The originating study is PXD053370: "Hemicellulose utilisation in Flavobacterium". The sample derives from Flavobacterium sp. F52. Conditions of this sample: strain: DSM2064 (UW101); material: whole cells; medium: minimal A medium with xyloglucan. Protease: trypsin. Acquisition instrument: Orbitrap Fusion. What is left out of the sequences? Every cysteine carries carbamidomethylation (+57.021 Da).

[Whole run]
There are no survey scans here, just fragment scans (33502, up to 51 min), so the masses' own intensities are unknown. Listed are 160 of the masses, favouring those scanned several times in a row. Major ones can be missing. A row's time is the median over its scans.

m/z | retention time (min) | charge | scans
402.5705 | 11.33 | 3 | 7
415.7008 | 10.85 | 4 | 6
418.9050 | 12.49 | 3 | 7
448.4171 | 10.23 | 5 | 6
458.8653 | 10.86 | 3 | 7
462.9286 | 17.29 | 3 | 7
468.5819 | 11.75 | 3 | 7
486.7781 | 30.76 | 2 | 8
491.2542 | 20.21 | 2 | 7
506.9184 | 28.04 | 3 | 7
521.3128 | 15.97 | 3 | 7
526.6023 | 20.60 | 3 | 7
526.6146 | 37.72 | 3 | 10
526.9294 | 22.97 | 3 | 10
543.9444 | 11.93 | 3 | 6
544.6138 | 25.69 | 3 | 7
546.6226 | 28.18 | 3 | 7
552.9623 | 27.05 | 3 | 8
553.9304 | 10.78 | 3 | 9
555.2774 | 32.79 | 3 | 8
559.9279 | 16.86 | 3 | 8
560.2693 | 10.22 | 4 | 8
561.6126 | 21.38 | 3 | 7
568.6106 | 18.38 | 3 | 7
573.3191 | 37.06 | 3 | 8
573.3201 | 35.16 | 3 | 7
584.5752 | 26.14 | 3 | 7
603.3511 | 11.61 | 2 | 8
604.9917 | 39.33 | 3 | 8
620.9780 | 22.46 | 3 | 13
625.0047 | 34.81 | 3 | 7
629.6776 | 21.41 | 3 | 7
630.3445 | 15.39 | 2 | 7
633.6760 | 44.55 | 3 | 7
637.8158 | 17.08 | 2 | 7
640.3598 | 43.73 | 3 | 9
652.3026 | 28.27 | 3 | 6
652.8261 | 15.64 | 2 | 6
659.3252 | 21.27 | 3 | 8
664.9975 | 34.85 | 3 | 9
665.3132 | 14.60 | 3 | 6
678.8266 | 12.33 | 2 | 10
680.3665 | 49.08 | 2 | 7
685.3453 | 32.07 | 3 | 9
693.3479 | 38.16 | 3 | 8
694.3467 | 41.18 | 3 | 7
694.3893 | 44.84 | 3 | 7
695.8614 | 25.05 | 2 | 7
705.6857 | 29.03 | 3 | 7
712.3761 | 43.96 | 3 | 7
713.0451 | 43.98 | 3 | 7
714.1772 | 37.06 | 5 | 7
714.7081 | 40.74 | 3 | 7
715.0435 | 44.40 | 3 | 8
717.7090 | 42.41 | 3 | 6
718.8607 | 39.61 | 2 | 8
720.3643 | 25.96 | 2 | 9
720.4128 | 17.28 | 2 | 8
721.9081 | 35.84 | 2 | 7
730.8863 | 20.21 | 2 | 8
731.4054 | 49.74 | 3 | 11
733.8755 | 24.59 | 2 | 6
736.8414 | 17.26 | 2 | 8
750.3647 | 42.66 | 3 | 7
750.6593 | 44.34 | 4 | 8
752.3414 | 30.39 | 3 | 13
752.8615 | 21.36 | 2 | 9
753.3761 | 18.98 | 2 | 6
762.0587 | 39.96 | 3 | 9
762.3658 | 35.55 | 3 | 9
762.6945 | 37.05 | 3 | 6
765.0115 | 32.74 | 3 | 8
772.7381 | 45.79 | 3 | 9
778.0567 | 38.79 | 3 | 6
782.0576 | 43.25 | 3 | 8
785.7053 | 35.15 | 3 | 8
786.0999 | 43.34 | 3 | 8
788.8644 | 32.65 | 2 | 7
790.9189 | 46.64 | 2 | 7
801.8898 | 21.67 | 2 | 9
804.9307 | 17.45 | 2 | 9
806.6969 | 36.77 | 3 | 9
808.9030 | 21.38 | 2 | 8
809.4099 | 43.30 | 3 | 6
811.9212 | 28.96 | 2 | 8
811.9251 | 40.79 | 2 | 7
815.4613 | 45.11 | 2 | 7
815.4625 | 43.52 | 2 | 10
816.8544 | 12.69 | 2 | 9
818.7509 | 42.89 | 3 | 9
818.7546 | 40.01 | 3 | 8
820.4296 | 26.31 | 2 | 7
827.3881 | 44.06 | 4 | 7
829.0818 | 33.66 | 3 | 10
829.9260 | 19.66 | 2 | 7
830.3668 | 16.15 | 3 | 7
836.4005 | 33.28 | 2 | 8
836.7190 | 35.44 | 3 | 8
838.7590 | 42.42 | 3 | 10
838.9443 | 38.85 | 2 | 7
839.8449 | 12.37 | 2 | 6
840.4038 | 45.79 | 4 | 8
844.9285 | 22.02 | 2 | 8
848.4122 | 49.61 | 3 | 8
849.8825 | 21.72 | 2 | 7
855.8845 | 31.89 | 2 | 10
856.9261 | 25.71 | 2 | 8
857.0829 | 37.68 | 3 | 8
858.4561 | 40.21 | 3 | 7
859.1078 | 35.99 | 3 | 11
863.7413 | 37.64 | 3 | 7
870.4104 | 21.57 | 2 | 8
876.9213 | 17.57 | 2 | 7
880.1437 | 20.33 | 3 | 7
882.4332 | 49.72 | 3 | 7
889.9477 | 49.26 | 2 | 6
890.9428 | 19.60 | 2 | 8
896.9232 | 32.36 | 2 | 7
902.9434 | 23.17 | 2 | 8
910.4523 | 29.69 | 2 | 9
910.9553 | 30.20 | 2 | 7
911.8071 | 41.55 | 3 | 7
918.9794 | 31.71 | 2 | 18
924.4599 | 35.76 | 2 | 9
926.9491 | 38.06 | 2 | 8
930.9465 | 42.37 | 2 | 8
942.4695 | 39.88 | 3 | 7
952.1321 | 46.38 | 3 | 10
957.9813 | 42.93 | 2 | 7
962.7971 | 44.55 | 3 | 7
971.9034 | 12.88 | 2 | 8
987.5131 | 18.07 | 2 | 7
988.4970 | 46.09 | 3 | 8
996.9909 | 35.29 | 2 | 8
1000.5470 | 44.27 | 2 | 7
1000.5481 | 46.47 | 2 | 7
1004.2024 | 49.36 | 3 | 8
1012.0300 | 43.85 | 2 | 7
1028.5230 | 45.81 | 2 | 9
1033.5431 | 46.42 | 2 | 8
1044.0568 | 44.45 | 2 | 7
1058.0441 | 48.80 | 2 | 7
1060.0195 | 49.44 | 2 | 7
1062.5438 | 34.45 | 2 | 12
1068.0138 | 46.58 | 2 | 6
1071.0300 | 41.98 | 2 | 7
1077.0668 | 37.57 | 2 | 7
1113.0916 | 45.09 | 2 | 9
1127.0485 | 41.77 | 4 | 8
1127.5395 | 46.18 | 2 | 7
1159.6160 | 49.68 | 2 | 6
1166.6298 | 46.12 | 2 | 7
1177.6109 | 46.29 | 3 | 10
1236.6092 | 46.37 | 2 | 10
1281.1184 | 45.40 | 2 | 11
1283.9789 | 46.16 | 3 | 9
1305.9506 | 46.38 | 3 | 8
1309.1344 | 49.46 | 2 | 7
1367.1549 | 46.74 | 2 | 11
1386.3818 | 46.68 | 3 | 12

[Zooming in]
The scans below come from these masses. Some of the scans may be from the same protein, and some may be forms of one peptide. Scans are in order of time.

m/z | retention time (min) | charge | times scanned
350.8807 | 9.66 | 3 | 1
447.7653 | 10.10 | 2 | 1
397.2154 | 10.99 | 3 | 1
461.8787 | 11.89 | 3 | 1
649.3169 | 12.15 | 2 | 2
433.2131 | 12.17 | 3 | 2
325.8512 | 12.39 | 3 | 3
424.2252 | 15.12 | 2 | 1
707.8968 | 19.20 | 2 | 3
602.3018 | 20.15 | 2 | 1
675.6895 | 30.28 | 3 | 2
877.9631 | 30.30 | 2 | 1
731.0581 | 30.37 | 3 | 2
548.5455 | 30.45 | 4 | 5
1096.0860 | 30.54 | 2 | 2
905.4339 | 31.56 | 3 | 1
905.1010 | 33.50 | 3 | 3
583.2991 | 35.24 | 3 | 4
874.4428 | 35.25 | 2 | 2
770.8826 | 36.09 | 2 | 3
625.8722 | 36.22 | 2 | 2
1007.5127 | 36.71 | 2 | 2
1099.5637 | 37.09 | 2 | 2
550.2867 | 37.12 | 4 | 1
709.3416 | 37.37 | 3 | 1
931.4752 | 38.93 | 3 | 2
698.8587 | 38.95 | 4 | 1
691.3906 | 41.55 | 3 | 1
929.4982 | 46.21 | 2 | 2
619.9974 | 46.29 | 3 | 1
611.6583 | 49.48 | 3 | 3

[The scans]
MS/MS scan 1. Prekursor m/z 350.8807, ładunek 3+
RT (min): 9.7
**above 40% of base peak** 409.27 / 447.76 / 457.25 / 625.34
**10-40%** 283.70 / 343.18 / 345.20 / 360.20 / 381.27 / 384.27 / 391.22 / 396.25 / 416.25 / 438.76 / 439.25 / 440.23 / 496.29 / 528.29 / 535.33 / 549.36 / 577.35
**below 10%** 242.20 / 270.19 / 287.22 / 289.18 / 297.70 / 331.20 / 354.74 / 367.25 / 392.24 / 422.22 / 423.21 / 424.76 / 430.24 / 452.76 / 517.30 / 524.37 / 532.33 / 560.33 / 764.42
Assignments: 360.20 y3 | 457.25 y4 | 528.29 y5 | 625.34 y6 | 391.22 y7²⁺ | 447.76 y8²⁺ | 270.19 b2 | 297.70 b5²⁺ | 438.76 b8²⁺ | 343.18 y3-NH3 | 440.23 y4-NH3 | 764.42 y7-NH3 | 439.25 y8-NH3²⁺ | 409.27 b3-NH3 | 577.35 b5-NH3 | 289.18 b5-NH3²⁺ | 430.24 b8-NH3²⁺ | 242.20 a2 | 345.20 precursor-NH3³⁺ | 367.25 int(LRP)
Best match: RLRPAPQGR 99%

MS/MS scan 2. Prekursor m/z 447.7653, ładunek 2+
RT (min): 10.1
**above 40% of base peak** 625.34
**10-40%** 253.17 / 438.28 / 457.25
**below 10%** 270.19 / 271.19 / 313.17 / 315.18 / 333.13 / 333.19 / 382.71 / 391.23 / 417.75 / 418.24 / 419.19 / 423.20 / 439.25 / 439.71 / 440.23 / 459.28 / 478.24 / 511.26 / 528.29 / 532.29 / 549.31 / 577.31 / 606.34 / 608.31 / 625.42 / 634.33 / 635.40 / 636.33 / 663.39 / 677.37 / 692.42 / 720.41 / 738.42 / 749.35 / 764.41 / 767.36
Relative to scan 1, this peptide measures about 156.10 Da lighter. Shared peaks include scan 1's y4, y5, y6 and y7²⁺.
Assignments: 457.25 y4 | 528.29 y5 | 625.34 y6 | 313.17 y6²⁺ | 391.23 y7²⁺ | 270.19 b2 | 438.28 b4 | 663.39 b6 | 720.41 b7 | 440.23 y4-NH3 | 511.26 y5-NH3 | 608.31 y6-NH3 | 764.41 y7-NH3 | 382.71 y7-NH3²⁺ | 253.17 b2-NH3 | 635.40 a6 | 692.42 a7 | 439.25 precursor-NH3²⁺
Best match: LRPAPQGR 99%

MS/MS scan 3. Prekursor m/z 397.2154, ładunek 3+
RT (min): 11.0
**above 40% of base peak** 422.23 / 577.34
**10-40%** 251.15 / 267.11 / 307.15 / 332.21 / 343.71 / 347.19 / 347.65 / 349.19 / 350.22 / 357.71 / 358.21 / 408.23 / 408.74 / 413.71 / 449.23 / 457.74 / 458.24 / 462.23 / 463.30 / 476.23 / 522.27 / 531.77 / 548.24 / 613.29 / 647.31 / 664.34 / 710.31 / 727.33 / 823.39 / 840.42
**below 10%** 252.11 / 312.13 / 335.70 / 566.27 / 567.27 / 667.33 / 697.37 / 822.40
Assignments: 347.19 y3 | 476.23 y4 | 613.29 y5 | 307.15 y5²⁺ | 727.33 y6 | 840.42 y7 | 251.15 b2 | 350.22 b3 | 463.30 b4 | 577.34 b5 | 357.71 b6²⁺ | 422.23 b7²⁺ | 457.74 b8²⁺ | 522.27 b9²⁺ | 710.31 y6-NH3 | 822.40 y7-H2O | 823.39 y7-NH3 | 332.21 b3-H2O | 697.37 b6-NH3 | 349.19 b6-NH3²⁺ | 413.71 b7-NH3²⁺ | 449.23 b8-NH3²⁺
Best match: HLVINHEAEK 99%

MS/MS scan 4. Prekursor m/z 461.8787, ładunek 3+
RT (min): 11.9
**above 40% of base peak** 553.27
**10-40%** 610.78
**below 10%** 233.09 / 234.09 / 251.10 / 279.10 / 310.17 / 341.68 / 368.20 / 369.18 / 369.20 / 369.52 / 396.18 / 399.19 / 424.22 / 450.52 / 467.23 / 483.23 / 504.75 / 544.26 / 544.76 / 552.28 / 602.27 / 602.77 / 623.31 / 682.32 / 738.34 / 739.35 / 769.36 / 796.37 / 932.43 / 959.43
Assignments: 310.17 y2 | 424.22 y4 | 552.28 y5 | 623.31 y6 | 738.34 y7 | 504.75 y9²⁺ | 553.27 y10²⁺ | 369.18 y10³⁺ | 610.78 y11²⁺ | 279.10 b2 | 544.26 y10-H2O²⁺ | 544.76 y10-NH3²⁺ | 602.27 y11-NH3²⁺ | 251.10 a2 | 368.20 int(PNR) | 483.23 int(DPNR) | 682.32 int(PNRDAQ) | 602.77 y11-NH3²⁺ M+1
Best match: YDPNRDAQGGYK 99%

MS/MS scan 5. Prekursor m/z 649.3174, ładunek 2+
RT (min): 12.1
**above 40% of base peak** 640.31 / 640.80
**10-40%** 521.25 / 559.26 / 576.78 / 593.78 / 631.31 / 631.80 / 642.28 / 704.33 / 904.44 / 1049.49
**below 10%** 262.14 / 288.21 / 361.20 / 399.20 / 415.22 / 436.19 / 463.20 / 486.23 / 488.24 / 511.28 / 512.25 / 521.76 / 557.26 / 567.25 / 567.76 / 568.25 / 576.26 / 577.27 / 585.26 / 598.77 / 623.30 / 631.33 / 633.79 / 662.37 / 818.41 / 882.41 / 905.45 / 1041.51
Assignments: 262.14 y2 | 399.20 y3 | 486.23 y4 | 557.26 y5 | 704.33 y6 | 904.44 y8 | 1041.51 y9 | 521.25 y9²⁺ | 576.26 b10²⁺ | 512.25 y9-H2O²⁺ | 576.78 y10-NH3²⁺ | 463.20 b4-H2O | 577.27 b5-NH3 | 882.41 b8-NH3 | 567.25 b10-H2O²⁺ | 567.76 b10-NH3²⁺ | 640.31 precursor-H2O²⁺ | 640.80 precursor-NH3²⁺
Best match: QQHSIFASHDK 99%

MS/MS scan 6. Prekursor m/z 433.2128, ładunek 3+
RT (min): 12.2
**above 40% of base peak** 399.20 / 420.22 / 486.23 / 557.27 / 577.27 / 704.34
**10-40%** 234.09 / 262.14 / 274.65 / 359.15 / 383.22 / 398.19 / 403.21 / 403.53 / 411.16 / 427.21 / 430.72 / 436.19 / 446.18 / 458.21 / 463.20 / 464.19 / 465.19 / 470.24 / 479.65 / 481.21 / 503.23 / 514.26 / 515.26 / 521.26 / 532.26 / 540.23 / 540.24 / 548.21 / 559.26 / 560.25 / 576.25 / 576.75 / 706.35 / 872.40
The same neutral mass as scan 5, at another charge and at about the same time. Shared peaks include scan 5's y2, y3, y4, y5, y6 and y9²⁺.
Assignments: 262.14 y2 | 399.20 y3 | 486.23 y4 | 557.27 y5 | 704.34 y6 | 521.26 y9²⁺ | 481.21 b4 | 540.24 y5-NH3 | 463.20 b4-H2O | 464.19 b4-NH3 | 577.27 b5-NH3 | 398.19 b7-NH3²⁺ | 427.21 precursor-H2O³⁺ | 411.16 int(ASHD)
Best match: QQHSIFASHDK 99%

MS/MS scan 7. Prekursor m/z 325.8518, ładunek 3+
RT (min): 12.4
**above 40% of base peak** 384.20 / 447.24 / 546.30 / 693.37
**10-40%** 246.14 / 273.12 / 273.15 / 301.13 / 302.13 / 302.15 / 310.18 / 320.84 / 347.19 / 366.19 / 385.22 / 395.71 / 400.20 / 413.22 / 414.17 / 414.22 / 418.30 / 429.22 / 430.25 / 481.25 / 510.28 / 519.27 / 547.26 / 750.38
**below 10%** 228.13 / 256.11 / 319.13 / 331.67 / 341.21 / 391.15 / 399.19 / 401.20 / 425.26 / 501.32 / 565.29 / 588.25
Assignments: 310.18 y2 | 447.24 y3 | 546.30 y4 | 693.37 y5 | 347.19 y5²⁺ | 395.71 y6²⁺ | 430.25 b4 | 413.22 b4-NH3 | 301.13 int(HY) | 302.15 int(GPF) | 384.20 int(FVH)
Best match: KGPFVHYK 98%

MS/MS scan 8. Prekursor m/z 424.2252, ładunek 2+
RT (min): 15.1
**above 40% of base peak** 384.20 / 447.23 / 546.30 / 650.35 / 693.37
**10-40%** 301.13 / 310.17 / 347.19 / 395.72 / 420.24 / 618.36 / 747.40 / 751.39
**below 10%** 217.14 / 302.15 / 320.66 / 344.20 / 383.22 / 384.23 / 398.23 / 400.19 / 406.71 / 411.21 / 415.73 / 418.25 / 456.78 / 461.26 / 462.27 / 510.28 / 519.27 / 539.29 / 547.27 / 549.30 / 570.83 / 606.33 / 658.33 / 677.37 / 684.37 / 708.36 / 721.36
Against scan 7, this peptide measures about 128.10 Da lighter. Shared peaks include scan 7's y2, y3, y4, y5, y5²⁺ and y6²⁺. Shifted by that mass: scan 7's b4 to 302.15 (b3 here).
Assignments: 310.17 y2 | 447.23 y3 | 546.30 y4 | 693.37 y5 | 347.19 y5²⁺ | 395.72 y6²⁺ | 302.15 b3 | 301.13 int(HY) | 344.20 int(PFV) | 384.20 int(FVH) | 400.19 int(VHY) | 547.27 int(FVHY)
Best match: GPFVHYK 99%

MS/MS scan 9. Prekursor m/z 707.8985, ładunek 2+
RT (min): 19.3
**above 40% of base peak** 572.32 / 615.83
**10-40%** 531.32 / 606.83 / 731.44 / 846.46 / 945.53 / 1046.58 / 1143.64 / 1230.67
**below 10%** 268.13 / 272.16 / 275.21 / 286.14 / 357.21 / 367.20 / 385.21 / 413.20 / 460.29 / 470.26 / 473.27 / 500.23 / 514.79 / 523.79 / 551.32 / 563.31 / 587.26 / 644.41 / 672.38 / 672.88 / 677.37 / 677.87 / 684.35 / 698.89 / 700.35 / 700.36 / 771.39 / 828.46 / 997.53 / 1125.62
Assignments: 275.21 y2 | 460.29 y4 | 531.32 y5 | 644.41 y6 | 731.44 y7 | 846.46 y8 | 945.53 y9 | 473.27 y9²⁺ | 1046.58 y10 | 523.79 y10²⁺ | 1143.64 y11 | 572.32 y11²⁺ | 1230.67 y12 | 615.83 y12²⁺ | 672.38 y13²⁺ | 272.16 b3 | 470.26 b5 | 684.35 b7 | 771.39 b8 | 357.21 y7-H2O²⁺ | 828.46 y8-H2O | 514.79 y10-H2O²⁺ | 1125.62 y11-H2O | 563.31 y11-H2O²⁺ | 606.83 y12-H2O²⁺ | 551.32 b6-H2O | 698.89 precursor-H2O²⁺ | 268.13 int(SPT-H2O) | 286.14 int(SPT) | 385.21 int(SPTV) | 413.20 int(PTVD) | 500.23 int(PTVDS) | 672.88 y13²⁺ M+1
Best match: AISPTVDSIAGQKK 99%

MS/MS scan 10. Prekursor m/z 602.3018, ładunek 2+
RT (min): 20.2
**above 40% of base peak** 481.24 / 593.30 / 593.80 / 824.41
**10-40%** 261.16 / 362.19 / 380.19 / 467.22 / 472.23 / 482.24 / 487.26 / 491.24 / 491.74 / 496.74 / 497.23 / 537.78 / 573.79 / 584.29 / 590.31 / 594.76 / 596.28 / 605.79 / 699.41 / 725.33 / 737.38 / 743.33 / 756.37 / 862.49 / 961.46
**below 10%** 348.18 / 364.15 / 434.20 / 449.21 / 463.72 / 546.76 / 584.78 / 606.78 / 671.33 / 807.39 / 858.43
Assignments: 261.16 y2 | 348.18 y3 | 590.31 y5 | 737.38 y6 | 824.41 y7 | 961.46 y8 | 481.24 y8²⁺ | 537.78 y9²⁺ | 380.19 b3 | 467.22 b4 | 743.33 b6 | 472.23 b8²⁺ | 807.39 y7-NH3 | 362.19 b3-H2O | 449.21 b4-H2O | 596.28 b5-H2O | 725.33 b6-H2O | 593.30 precursor-H2O²⁺ | 593.80 precursor-NH3²⁺ | 364.15 int(SFE)
Best match: EIHSFELSNK 99%

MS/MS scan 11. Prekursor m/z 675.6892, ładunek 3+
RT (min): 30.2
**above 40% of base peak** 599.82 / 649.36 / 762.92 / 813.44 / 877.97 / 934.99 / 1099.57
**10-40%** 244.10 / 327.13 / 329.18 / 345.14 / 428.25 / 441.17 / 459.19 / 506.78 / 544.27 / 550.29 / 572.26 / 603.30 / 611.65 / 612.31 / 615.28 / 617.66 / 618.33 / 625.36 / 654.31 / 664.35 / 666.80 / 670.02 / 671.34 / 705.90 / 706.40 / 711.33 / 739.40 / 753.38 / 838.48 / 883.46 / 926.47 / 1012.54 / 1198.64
Assignments: 625.36 y5 | 739.40 y6 | 838.48 y7 | 1012.54 y9 | 506.78 y9²⁺ | 1099.57 y10 | 550.29 y10²⁺ | 1198.64 y11 | 599.82 y11²⁺ | 649.36 y12²⁺ | 705.90 y13²⁺ | 762.92 y14²⁺ | 813.44 y15²⁺ | 877.97 y16²⁺ | 934.99 y17²⁺ | 926.47 y17-NH3²⁺ | 711.33 b7-NH3 | 670.02 precursor-NH3³⁺ | 327.13 int(NET-H2O) | 329.18 int(TNI) | 345.14 int(NET) | 428.25 int(TNIV) | 459.19 int(NETN) | 706.40 y13²⁺ M+1
Best match: GVNETNIVVSSSVNHLVEK 99%

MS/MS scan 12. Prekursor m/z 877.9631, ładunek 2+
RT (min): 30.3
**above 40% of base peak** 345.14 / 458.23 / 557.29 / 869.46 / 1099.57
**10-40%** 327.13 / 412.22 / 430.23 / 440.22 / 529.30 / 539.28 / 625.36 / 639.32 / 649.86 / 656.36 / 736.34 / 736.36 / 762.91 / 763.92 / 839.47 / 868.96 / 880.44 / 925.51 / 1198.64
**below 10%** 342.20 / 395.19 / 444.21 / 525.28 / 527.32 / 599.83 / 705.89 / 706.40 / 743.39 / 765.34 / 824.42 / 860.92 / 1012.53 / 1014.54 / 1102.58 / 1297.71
Against scan 11, this peptide measures about 270.13 Da lighter. Recurring here: that scan's y5, y9, y10, y11, y11²⁺, y13²⁺ and y14²⁺.
Assignments: 625.36 y5 | 925.51 y8 | 1012.53 y9 | 1099.57 y10 | 1198.64 y11 | 599.83 y11²⁺ | 1297.71 y12 | 705.89 y13²⁺ | 762.91 y14²⁺ | 345.14 b3 | 458.23 b4 | 557.29 b5 | 656.36 b6 | 743.39 b7 | 327.13 b3-H2O | 440.22 b4-H2O | 539.28 b5-H2O | 639.32 b6-NH3 | 430.23 a4 | 529.30 a5 | 868.96 precursor-H2O²⁺ | 869.46 precursor-NH3²⁺ | 342.20 int(LVE)
Best match: ETNIVVSSSVNHLVEK 99%

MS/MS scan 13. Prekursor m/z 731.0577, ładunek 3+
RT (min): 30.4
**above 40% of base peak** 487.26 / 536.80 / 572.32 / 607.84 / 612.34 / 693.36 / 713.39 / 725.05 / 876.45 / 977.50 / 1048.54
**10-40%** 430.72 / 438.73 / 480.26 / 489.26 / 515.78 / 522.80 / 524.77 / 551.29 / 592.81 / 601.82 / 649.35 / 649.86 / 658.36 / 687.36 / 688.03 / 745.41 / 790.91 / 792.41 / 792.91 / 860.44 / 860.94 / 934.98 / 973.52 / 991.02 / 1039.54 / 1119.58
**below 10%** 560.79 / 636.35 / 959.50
Assignments: 612.34 y5 | 713.39 y6 | 876.45 y7 | 438.73 y7²⁺ | 977.50 y8 | 489.26 y8²⁺ | 1048.54 y9 | 524.77 y9²⁺ | 1119.58 y10 | 792.41 y14²⁺ | 860.94 y15²⁺ | 991.02 y17²⁺ | 1039.54 y18²⁺ | 693.36 y18³⁺ | 745.41 b6 | 973.52 b8 | 487.26 b8²⁺ | 536.80 b9²⁺ | 572.32 b10²⁺ | 607.84 b11²⁺ | 658.36 b12²⁺ | 551.29 y10-H2O²⁺ | 649.35 b12-H2O²⁺ | 725.05 precursor-H2O³⁺ | 649.86 b12-H2O²⁺ M+1 | 792.91 y14²⁺ M+1
Best match: LPLFHHLDVAATYTPRPDK 98%

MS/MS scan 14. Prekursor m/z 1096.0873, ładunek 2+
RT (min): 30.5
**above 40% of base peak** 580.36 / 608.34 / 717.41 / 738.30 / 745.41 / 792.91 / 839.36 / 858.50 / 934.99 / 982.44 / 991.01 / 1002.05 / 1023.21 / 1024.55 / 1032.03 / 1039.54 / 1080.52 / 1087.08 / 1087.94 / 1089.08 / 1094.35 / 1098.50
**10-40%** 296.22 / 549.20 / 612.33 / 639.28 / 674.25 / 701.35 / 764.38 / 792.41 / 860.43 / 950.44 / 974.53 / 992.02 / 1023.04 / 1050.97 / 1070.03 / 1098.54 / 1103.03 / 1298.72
Same neutral mass as scan 13, in a different charge state and at about the same time. Recurring here: that scan's b6, y14²⁺, y17²⁺ and y18²⁺.
Assignments: 792.41 y14²⁺ | 991.01 y17²⁺ | 1039.54 y18²⁺ | 745.41 b6 | 858.50 b7 | 1023.04 b18²⁺ | 717.41 a6 | 1087.08 precursor-H2O²⁺ | 792.91 y14²⁺ M+1
Best match: LPLFHHLDVAATYTPRPDK 90%

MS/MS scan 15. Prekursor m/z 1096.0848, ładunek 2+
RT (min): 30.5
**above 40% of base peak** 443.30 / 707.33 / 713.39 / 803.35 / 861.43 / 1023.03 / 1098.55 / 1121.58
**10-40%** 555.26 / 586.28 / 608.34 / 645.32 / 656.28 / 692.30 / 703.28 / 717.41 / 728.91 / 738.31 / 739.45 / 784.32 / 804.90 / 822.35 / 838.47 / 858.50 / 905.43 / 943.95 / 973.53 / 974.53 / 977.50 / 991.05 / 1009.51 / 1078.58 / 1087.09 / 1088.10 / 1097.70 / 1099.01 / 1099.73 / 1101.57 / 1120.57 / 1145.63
Same neutral mass as scan 13, in a different charge state and at about the same time. Shared peaks include that scan's b8, y6 and y8.
Assignments: 713.39 y6 | 977.50 y8 | 858.50 b7 | 973.53 b8 | 1023.03 b18²⁺ | 1101.57 y10-H2O | 1087.09 precursor-H2O²⁺ | 974.53 b8 M+1
Best match: LPLFHHLDVAATYTPRPDK 90%

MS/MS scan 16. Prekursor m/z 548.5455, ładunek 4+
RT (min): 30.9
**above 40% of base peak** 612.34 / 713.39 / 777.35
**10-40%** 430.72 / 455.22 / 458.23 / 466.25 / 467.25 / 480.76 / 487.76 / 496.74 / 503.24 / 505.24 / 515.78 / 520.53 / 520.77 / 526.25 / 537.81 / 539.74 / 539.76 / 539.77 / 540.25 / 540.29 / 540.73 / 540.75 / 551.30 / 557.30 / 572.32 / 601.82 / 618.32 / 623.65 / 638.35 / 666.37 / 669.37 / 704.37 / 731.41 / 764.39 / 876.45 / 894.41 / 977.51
Same neutral mass as scan 13, in a different charge state and at about the same time. The peaks in common include that scan's b10²⁺, y5, y6, y7 and y8.
Assignments: 612.34 y5 | 713.39 y6 | 876.45 y7 | 977.51 y8 | 572.32 b10²⁺ | 503.24 int(HHLD)
Best match: LPLFHHLDVAATYTPRPDK 90%

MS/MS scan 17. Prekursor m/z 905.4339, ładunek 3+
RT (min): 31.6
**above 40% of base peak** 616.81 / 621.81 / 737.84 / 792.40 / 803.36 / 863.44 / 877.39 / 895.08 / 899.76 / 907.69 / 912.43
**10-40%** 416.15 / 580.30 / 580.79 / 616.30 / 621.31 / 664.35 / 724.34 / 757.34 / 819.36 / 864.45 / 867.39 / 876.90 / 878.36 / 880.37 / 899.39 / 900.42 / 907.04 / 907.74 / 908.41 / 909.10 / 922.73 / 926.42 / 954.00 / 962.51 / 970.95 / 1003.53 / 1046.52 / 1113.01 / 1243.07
Assignments: 664.35 y5 | 792.40 y6 | 863.44 y7 | 962.51 y8 | 737.84 b13²⁺ | 803.36 b14²⁺ | 876.90 b15²⁺ | 926.42 b16²⁺ | 899.76 precursor-NH3³⁺
Best match: FIETPKQDEAAN(+0.98)EMFVAQQNFQK 55%; alternatively FIETPKQ(+0.98)DEAANEMFVAQQNFQK 25%; alternatively something else 20%
Too few site-determining ions to place the modification firmly.

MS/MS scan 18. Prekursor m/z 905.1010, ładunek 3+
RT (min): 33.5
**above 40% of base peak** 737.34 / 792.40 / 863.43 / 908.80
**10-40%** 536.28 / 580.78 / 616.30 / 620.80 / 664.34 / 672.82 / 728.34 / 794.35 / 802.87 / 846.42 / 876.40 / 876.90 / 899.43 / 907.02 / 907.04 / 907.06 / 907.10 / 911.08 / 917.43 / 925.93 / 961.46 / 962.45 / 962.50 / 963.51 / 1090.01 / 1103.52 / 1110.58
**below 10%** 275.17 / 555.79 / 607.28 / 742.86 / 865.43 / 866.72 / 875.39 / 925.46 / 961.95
Assignments: 275.17 y2 | 536.28 y4 | 664.34 y5 | 792.40 y6 | 863.43 y7 | 962.50 y8 | 620.80 y10²⁺ | 672.82 b12²⁺ | 737.34 b13²⁺ | 802.87 b14²⁺ | 876.40 b15²⁺ | 925.93 b16²⁺ | 961.46 b17²⁺ | 846.42 y7-NH3 | 1103.52 y19-NH3²⁺ | 607.28 b11-NH3²⁺ | 728.34 b13-H2O²⁺ | 794.35 b14-NH3²⁺ | 917.43 b16-NH3²⁺ | 899.43 precursor-NH3³⁺ | 963.51 y8 M+1
Best match: FIETPKQDEAANEMFVAQQNFQK 90%

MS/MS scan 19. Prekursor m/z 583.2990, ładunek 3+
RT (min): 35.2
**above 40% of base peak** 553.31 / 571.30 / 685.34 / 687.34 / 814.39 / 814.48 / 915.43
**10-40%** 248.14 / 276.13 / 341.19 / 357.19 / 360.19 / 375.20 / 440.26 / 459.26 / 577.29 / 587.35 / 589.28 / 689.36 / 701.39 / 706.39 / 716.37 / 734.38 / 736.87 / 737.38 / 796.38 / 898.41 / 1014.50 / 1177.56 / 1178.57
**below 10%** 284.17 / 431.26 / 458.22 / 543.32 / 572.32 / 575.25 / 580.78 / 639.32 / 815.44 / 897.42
Assignments: 284.17 y2 | 341.19 y3 | 440.26 y4 | 571.30 y5 | 685.34 y6 | 814.39 y7 | 915.43 y8 | 458.22 y8²⁺ | 1014.50 y9 | 1177.56 y10 | 589.28 y10²⁺ | 687.34 y12²⁺ | 736.87 y13²⁺ | 276.13 b2 | 375.20 b3 | 734.38 b6 | 796.38 y7-H2O | 897.42 y8-H2O | 898.41 y8-NH3 | 580.78 y10-NH3²⁺ | 357.19 b3-H2O | 553.31 b5-H2O | 716.37 b6-H2O | 815.44 b7-H2O | 248.14 a2 | 706.39 a6 | 577.29 precursor-H2O³⁺ | 360.19 int(PVY) | 459.26 int(VPVY) | 1178.57 y10 M+1
Best match: QFVPVYVTENMVGHK 99%

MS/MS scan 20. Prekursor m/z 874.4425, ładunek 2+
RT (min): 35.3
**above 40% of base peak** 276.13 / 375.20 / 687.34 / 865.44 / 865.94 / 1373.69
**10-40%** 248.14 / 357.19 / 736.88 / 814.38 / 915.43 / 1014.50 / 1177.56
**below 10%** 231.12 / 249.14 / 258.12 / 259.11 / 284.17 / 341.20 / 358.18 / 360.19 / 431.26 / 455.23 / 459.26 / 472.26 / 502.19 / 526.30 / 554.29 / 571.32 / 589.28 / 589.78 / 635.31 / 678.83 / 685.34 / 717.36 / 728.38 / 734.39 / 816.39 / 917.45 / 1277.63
The same neutral mass as scan 19, at another charge and at about the same time. Shared peaks include that scan's y6, y7, y8, y9, y10, y10²⁺, y12²⁺ and y13²⁺.
Assignments: 284.17 y2 | 341.20 y3 | 685.34 y6 | 814.38 y7 | 915.43 y8 | 1014.50 y9 | 1177.56 y10 | 589.28 y10²⁺ | 1373.69 y12 | 687.34 y12²⁺ | 736.88 y13²⁺ | 276.13 b2 | 375.20 b3 | 472.26 b4 | 571.32 b5 | 734.39 b6 | 678.83 y12-NH3²⁺ | 258.12 b2-H2O | 259.11 b2-NH3 | 357.19 b3-H2O | 358.18 b3-NH3 | 455.23 b4-NH3 | 554.29 b5-NH3 | 717.36 b6-NH3 | 865.44 precursor-H2O²⁺ | 865.94 precursor-NH3²⁺ | 231.12 int(MV) | 360.19 int(PVY) | 459.26 int(VPVY) | 589.78 y10²⁺ M+1
Best match: QFVPVYVTENMVGHK 99%

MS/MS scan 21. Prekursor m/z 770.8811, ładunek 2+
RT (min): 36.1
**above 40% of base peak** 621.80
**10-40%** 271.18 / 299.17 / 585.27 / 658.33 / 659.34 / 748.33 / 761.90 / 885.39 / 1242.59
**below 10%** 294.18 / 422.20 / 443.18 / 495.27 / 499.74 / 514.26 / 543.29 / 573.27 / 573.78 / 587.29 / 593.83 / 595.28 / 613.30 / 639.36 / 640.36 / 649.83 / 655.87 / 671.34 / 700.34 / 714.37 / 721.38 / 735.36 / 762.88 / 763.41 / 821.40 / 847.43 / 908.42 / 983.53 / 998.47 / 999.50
Assignments: 422.20 y4 | 585.27 y5 | 748.33 y6 | 885.39 y7 | 998.47 y8 | 499.74 y8²⁺ | 573.27 y9²⁺ | 1242.59 y10 | 621.80 y10²⁺ | 671.34 y11²⁺ | 735.36 y13²⁺ | 299.17 b4 | 543.29 b6 | 271.18 a4 | 495.27 int(PFLH) | 821.40 int(PFLHYY)
Best match: AAGVPFLHYYSMGK 99%

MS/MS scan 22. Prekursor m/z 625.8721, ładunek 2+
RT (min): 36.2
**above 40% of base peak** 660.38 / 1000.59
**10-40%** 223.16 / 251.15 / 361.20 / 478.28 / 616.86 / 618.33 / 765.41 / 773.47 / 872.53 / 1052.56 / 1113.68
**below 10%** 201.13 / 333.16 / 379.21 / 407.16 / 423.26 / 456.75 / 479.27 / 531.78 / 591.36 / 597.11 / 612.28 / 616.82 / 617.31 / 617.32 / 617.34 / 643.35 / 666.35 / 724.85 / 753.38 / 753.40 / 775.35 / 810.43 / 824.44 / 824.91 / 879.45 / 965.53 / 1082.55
Assignments: 660.38 y5 | 773.47 y6 | 872.53 y7 | 1000.59 y8 | 1113.68 y9 | 251.15 b2 | 379.21 b3 | 478.28 b4 | 591.36 b5 | 643.35 y5-NH3 | 361.20 b3-H2O | 223.16 a2 | 616.86 precursor-H2O²⁺
Best match: HLQVLPQIFR 99%

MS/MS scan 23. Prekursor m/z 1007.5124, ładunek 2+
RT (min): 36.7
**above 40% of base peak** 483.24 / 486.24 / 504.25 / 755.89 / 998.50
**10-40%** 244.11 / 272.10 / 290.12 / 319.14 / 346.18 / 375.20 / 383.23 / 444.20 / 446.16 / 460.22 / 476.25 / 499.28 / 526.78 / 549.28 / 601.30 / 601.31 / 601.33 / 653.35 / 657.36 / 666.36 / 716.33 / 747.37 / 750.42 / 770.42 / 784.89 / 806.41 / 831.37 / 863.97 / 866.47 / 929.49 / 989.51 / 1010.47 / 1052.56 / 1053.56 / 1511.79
Assignments: 346.18 y3 | 483.24 y4 | 653.35 y6 | 1052.56 y10 | 526.78 y10²⁺ | 755.89 y14²⁺ | 806.41 y15²⁺ | 290.12 b3 | 504.25 b5 | 601.30 b6 | 716.33 b7 | 747.37 y14-NH3²⁺ | 272.10 b3-H2O | 486.24 b5-H2O | 476.25 a5 | 998.50 precursor-H2O²⁺
Best match: ASMITPDFVGQTIAVHNGR 99%

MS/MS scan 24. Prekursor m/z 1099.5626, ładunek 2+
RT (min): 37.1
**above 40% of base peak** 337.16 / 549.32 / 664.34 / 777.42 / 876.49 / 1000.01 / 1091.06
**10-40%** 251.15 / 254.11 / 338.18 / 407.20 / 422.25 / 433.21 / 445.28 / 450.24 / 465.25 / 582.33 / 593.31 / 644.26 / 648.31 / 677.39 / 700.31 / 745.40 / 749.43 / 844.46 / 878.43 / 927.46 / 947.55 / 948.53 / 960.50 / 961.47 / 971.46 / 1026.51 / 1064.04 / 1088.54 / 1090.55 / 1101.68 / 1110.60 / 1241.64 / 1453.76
Assignments: 445.28 y4 | 582.33 y5 | 745.40 y6 | 844.46 y7 | 1088.54 y9 | 1000.01 y17²⁺ | 1064.04 y18²⁺ | 337.16 b3 | 450.24 b4 | 549.32 b5 | 664.34 b6 | 777.42 b7 | 876.49 b8 | 947.55 b9 | 1110.60 b10 | 1453.76 b13 | 1026.51 b18²⁺ | 433.21 b4-NH3 | 961.47 b17-NH3²⁺ | 422.25 a4 | 749.43 a7 | 1090.55 precursor-H2O²⁺ | 1091.06 precursor-NH3²⁺ | 251.15 int(HL) | 465.25 int(HLVD)
Best match: AQHLVDIVAYEDVYHNAIK 99%

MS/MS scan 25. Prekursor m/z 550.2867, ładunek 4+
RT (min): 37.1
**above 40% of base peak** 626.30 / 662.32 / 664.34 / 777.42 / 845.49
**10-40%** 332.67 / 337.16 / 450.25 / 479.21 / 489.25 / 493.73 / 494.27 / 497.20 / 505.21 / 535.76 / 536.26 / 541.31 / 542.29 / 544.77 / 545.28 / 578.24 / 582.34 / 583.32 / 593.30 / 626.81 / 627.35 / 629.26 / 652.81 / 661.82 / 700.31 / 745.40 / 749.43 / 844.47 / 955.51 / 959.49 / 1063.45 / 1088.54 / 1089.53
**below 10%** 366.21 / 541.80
Same neutral mass as scan 24, at another charge and at about the same time. The peaks in common include that scan's b3, b4, b6, b7, y5, y6, y7 and y9.
Assignments: 582.34 y5 | 745.40 y6 | 844.47 y7 | 959.49 y8 | 1088.54 y9 | 544.77 y9²⁺ | 626.30 y10²⁺ | 661.82 y11²⁺ | 337.16 b3 | 450.25 b4 | 664.34 b6 | 332.67 b6²⁺ | 777.42 b7 | 535.76 y9-H2O²⁺ | 652.81 y11-H2O²⁺ | 749.43 a7 | 536.26 y9-H2O²⁺ M+1
Best match: AQHLVDIVAYEDVYHNAIK 99%

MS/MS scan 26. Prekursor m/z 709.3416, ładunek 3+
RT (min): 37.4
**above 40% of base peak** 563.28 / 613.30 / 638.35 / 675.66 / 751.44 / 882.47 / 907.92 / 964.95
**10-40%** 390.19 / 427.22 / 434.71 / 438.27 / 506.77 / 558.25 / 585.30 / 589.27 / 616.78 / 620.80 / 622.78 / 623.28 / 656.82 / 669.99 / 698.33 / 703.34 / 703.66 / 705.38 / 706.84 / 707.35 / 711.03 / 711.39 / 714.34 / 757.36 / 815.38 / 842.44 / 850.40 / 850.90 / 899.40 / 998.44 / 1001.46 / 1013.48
Assignments: 438.27 y3 | 638.35 y5 | 751.44 y6 | 882.47 y7 | 563.28 y9²⁺ | 620.80 y10²⁺ | 706.84 y12²⁺ | 757.36 y13²⁺ | 850.40 y14²⁺ | 907.92 y15²⁺ | 675.66 y17³⁺ | 427.22 b4 | 613.30 b5 | 714.34 b6 | 815.38 b7 | 1001.46 b9 | 698.33 y12-NH3²⁺ | 899.40 y15-NH3²⁺ | 585.30 a5 | 703.34 precursor-H2O³⁺ | 703.66 precursor-NH3³⁺ | 850.90 y14²⁺ M+1
Best match: TPIDWTTADNEMLAEYKK 98%

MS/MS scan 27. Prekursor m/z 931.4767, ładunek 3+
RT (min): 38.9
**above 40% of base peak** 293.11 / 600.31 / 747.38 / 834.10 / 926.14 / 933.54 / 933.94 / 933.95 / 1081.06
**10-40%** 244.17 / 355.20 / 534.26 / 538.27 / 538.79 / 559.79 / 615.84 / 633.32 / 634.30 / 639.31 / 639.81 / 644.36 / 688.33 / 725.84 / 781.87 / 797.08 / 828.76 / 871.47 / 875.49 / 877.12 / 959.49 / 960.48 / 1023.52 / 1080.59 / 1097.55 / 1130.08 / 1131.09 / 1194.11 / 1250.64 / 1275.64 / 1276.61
Assignments: 244.17 y2 | 600.31 y5 | 875.49 y7 | 538.27 y9²⁺ | 639.31 y11²⁺ | 781.87 y14²⁺ | 1130.08 y20²⁺ | 1194.11 y21²⁺ | 1250.64 y22²⁺ | 834.10 y22³⁺ | 877.12 y23³⁺ | 293.11 b2 | 534.26 b4 | 633.32 b5 | 747.38 b6 | 615.84 b10²⁺ | 959.49 b17²⁺ | 1023.52 b18²⁺ | 355.20 y3-NH3 | 639.81 y11²⁺ M+1
Best match: YEIQVNKLEILGDSDAEKFPMQPK 99%

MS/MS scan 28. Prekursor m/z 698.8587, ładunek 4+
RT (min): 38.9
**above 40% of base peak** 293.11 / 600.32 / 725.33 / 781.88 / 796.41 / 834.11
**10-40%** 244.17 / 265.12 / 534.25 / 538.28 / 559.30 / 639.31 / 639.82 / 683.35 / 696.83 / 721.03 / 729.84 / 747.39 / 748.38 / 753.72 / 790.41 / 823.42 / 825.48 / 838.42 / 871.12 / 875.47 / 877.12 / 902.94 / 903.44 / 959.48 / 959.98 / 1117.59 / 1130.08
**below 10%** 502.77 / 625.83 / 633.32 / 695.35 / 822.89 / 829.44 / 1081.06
The same neutral mass as scan 27, at another charge and at about the same time. The peaks in common include scan 27's y2, y5, y9²⁺, y11²⁺, y14²⁺, y20²⁺, y22³⁺ and y23³⁺.
Assignments: 244.17 y2 | 600.32 y5 | 747.39 y6 | 502.77 y8²⁺ | 538.28 y9²⁺ | 639.31 y11²⁺ | 696.83 y12²⁺ | 725.33 y13²⁺ | 781.88 y14²⁺ | 838.42 y15²⁺ | 902.94 y16²⁺ | 1130.08 y20²⁺ | 753.72 y20³⁺ | 796.41 y21³⁺ | 834.11 y22³⁺ | 625.83 y22⁴⁺ | 877.12 y23³⁺ | 293.11 b2 | 534.25 b4 | 633.32 b5 | 875.47 b7 | 1117.59 b9 | 559.30 b9²⁺ | 959.48 b17²⁺ | 265.12 a2 | 639.82 y11²⁺ M+1 | 903.44 y16²⁺ M+1
Best match: YEIQVNKLEILGDSDAEKFPMQPK 99%

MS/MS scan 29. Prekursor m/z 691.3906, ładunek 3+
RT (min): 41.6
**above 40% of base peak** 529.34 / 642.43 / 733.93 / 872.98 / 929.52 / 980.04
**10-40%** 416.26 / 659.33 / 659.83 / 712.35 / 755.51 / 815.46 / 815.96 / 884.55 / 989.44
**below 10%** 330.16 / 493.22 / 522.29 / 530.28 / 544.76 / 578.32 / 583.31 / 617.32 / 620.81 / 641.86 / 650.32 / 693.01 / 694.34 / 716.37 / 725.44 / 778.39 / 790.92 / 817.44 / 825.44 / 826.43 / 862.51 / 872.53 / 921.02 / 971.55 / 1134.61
Assignments: 416.26 y3 | 529.34 y4 | 642.43 y5 | 755.51 y6 | 884.55 y7 | 733.93 y12²⁺ | 815.46 y13²⁺ | 872.98 y14²⁺ | 929.52 y15²⁺ | 980.04 y16²⁺ | 530.28 b9²⁺ | 659.33 b11²⁺ | 330.16 int(TID) | 493.22 int(TIDY) | 583.31 int(PKLDE) | 712.35 int(PKLDEE) | 659.83 b11²⁺ M+1 | 815.96 y13²⁺ M+1
Best match: ITIDYPKLDEEILIIQR 99%

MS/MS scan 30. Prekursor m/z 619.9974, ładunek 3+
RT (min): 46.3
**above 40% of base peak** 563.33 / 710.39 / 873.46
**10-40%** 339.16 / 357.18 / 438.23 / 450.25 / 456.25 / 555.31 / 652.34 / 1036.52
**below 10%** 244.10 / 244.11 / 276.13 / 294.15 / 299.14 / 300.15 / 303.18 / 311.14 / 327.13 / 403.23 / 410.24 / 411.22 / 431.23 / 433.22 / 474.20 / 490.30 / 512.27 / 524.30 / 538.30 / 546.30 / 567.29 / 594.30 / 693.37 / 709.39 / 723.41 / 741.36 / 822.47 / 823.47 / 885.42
Assignments: 303.18 y2 | 450.25 y3 | 563.33 y4 | 710.39 y5 | 873.46 y6 | 1036.52 y7 | 652.34 y10²⁺ | 357.18 b3 | 456.25 b4 | 555.31 b5 | 709.39 b7 | 822.47 b8 | 433.22 y3-NH3 | 546.30 y4-NH3 | 693.37 y5-NH3 | 339.16 b3-H2O | 438.23 b4-H2O | 276.13 int(FQ) | 299.14 int(YY-CO) | 311.14 int(YF) | 327.13 int(YY) | 431.23 int(PGIY) | 474.20 int(YYF) | 741.36 int(PGIYYF)
Best match: ENIVVPGIYYFIFQR 99%

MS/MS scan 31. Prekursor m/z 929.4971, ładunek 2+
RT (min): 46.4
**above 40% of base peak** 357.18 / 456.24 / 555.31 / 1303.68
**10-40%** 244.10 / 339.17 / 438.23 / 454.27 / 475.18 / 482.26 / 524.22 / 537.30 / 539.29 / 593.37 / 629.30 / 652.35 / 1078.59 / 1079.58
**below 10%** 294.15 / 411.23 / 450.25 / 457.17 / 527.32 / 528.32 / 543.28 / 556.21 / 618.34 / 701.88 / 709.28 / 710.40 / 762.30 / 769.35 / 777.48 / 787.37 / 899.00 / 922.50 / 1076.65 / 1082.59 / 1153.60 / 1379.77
The same neutral mass as scan 30, in a different charge state and at about the same time. Shared peaks include scan 30's b3, b4, b5, y3, y5 and y10²⁺.
Assignments: 450.25 y3 | 710.40 y5 | 1303.68 y10 | 652.35 y10²⁺ | 701.88 y11²⁺ | 244.10 b2 | 357.18 b3 | 456.24 b4 | 555.31 b5 | 339.17 b3-H2O | 438.23 b4-H2O | 537.30 b5-H2O | 527.32 a5
Best match: ENIVVPGIYYFIFQR 90%

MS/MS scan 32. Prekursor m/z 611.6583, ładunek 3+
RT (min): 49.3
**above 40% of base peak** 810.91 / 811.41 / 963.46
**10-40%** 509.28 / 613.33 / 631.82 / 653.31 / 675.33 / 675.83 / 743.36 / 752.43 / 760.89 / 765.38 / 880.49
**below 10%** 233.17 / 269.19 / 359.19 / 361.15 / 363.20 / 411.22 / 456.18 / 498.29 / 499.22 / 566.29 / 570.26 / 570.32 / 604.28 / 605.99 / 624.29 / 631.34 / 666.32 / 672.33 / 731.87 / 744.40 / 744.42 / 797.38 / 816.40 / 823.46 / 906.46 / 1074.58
Assignments: 363.20 y3 | 752.43 y6 | 823.46 y7 | 880.49 y8 | 509.28 y9²⁺ | 566.29 y11²⁺ | 631.82 y12²⁺ | 675.33 y13²⁺ | 731.87 y14²⁺ | 810.91 y16²⁺ | 666.32 y13-H2O²⁺ | 605.99 precursor-NH3³⁺ | 359.19 int(TGLS) | 675.83 y13²⁺ M+1 | 811.41 y16²⁺ M+1
Best match: VITGLSMGGHGALYLSTR 99%

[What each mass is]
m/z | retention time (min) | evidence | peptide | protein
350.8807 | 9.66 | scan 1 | RLRPAPQGR | rplV
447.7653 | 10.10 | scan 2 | LRPAPQGR | rplV
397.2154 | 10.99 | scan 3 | HLVINHEAEK | -
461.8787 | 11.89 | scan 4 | YDPNRDAQGGYK | -
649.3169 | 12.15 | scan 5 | QQHSIFASHDK | -
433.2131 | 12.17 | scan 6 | QQHSIFASHDK | -
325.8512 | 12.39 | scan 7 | KGPFVHYK | rpsS
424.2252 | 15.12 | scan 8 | GPFVHYK | rpsS
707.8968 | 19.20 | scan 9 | AISPTVDSIAGQKK | -
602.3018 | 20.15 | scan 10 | EIHSFELSNK | -
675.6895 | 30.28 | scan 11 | GVNETNIVVSSSVNHLVEK | ACT_7 domain containing protein (A0A1G5BJH3)
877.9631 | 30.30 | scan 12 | ETNIVVSSSVNHLVEK | ACT_7 domain containing protein (A0A1G5BJH3)
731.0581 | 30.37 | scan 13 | LPLFHHLDVAATYTPRPDK | -
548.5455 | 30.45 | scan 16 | LPLFHHLDVAATYTPRPDK | -
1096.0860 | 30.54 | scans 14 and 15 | LPLFHHLDVAATYTPRPDK | -
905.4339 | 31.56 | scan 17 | FIETPKQDEAAN(+0.98)EMFVAQQNFQK (uncertain) | -
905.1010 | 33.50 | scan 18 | FIETPKQDEAANEMFVAQQNFQK | -
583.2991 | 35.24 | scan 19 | QFVPVYVTENMVGHK | rpsS
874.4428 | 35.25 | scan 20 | QFVPVYVTENMVGHK | rpsS
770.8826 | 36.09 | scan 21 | AAGVPFLHYYSMGK | Methylenetetrahydrofolate reductase (A0A444W3S2)
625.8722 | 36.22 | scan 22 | HLQVLPQIFR | Methylenetetrahydrofolate reductase (A0A444W3S2)
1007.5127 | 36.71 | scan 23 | ASMITPDFVGQTIAVHNGR | rpsS
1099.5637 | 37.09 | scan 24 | AQHLVDIVAYEDVYHNAIK | -
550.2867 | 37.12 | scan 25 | AQHLVDIVAYEDVYHNAIK | -
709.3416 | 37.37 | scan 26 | TPIDWTTADNEMLAEYKK | -
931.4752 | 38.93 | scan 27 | YEIQVNKLEILGDSDAEKFPMQPK | -
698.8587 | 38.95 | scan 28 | YEIQVNKLEILGDSDAEKFPMQPK | -
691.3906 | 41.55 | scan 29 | ITIDYPKLDEEILIIQR | -
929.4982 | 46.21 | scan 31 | ENIVVPGIYYFIFQR | ACT_7 domain containing protein (A0A1G5BJH3)
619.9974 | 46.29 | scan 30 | ENIVVPGIYYFIFQR | ACT_7 domain containing protein (A0A1G5BJH3)
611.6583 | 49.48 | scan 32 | VITGLSMGGHGALYLSTR | -

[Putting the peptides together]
- Scans 1 and 2: 2 peptides of Large ribosomal subunit protein uL22 (rplV, A0A1G5J6Y2, Flavobacterium anhuiense). These scans cover residues 104-112 of its 137 residues.
- Scans 7, 8, 19, 20 and 23: 4 peptides of Small ribosomal subunit protein uS19 (rpsS, A0A1G5J7A3, Flavobacterium anhuiense). These scans cover residues 7-14 and 37-70 of its 92 residues.
- Scans 11, 12, 30 and 31: 3 peptides of ACT_7 domain containing protein (BB050_01407, A0A1G5BJH3, Flavobacterium anhuiense). These scans cover residues 123-141 and 165-179 of its 218 residues.
- Scans 21 and 22: 2 peptides of Methylenetetrahydrofolate reductase (NU08_1112, A0A444W3S2, Flavobacterium anhuiense). These scans cover residues 247-256 and 293-306 of its 318 residues.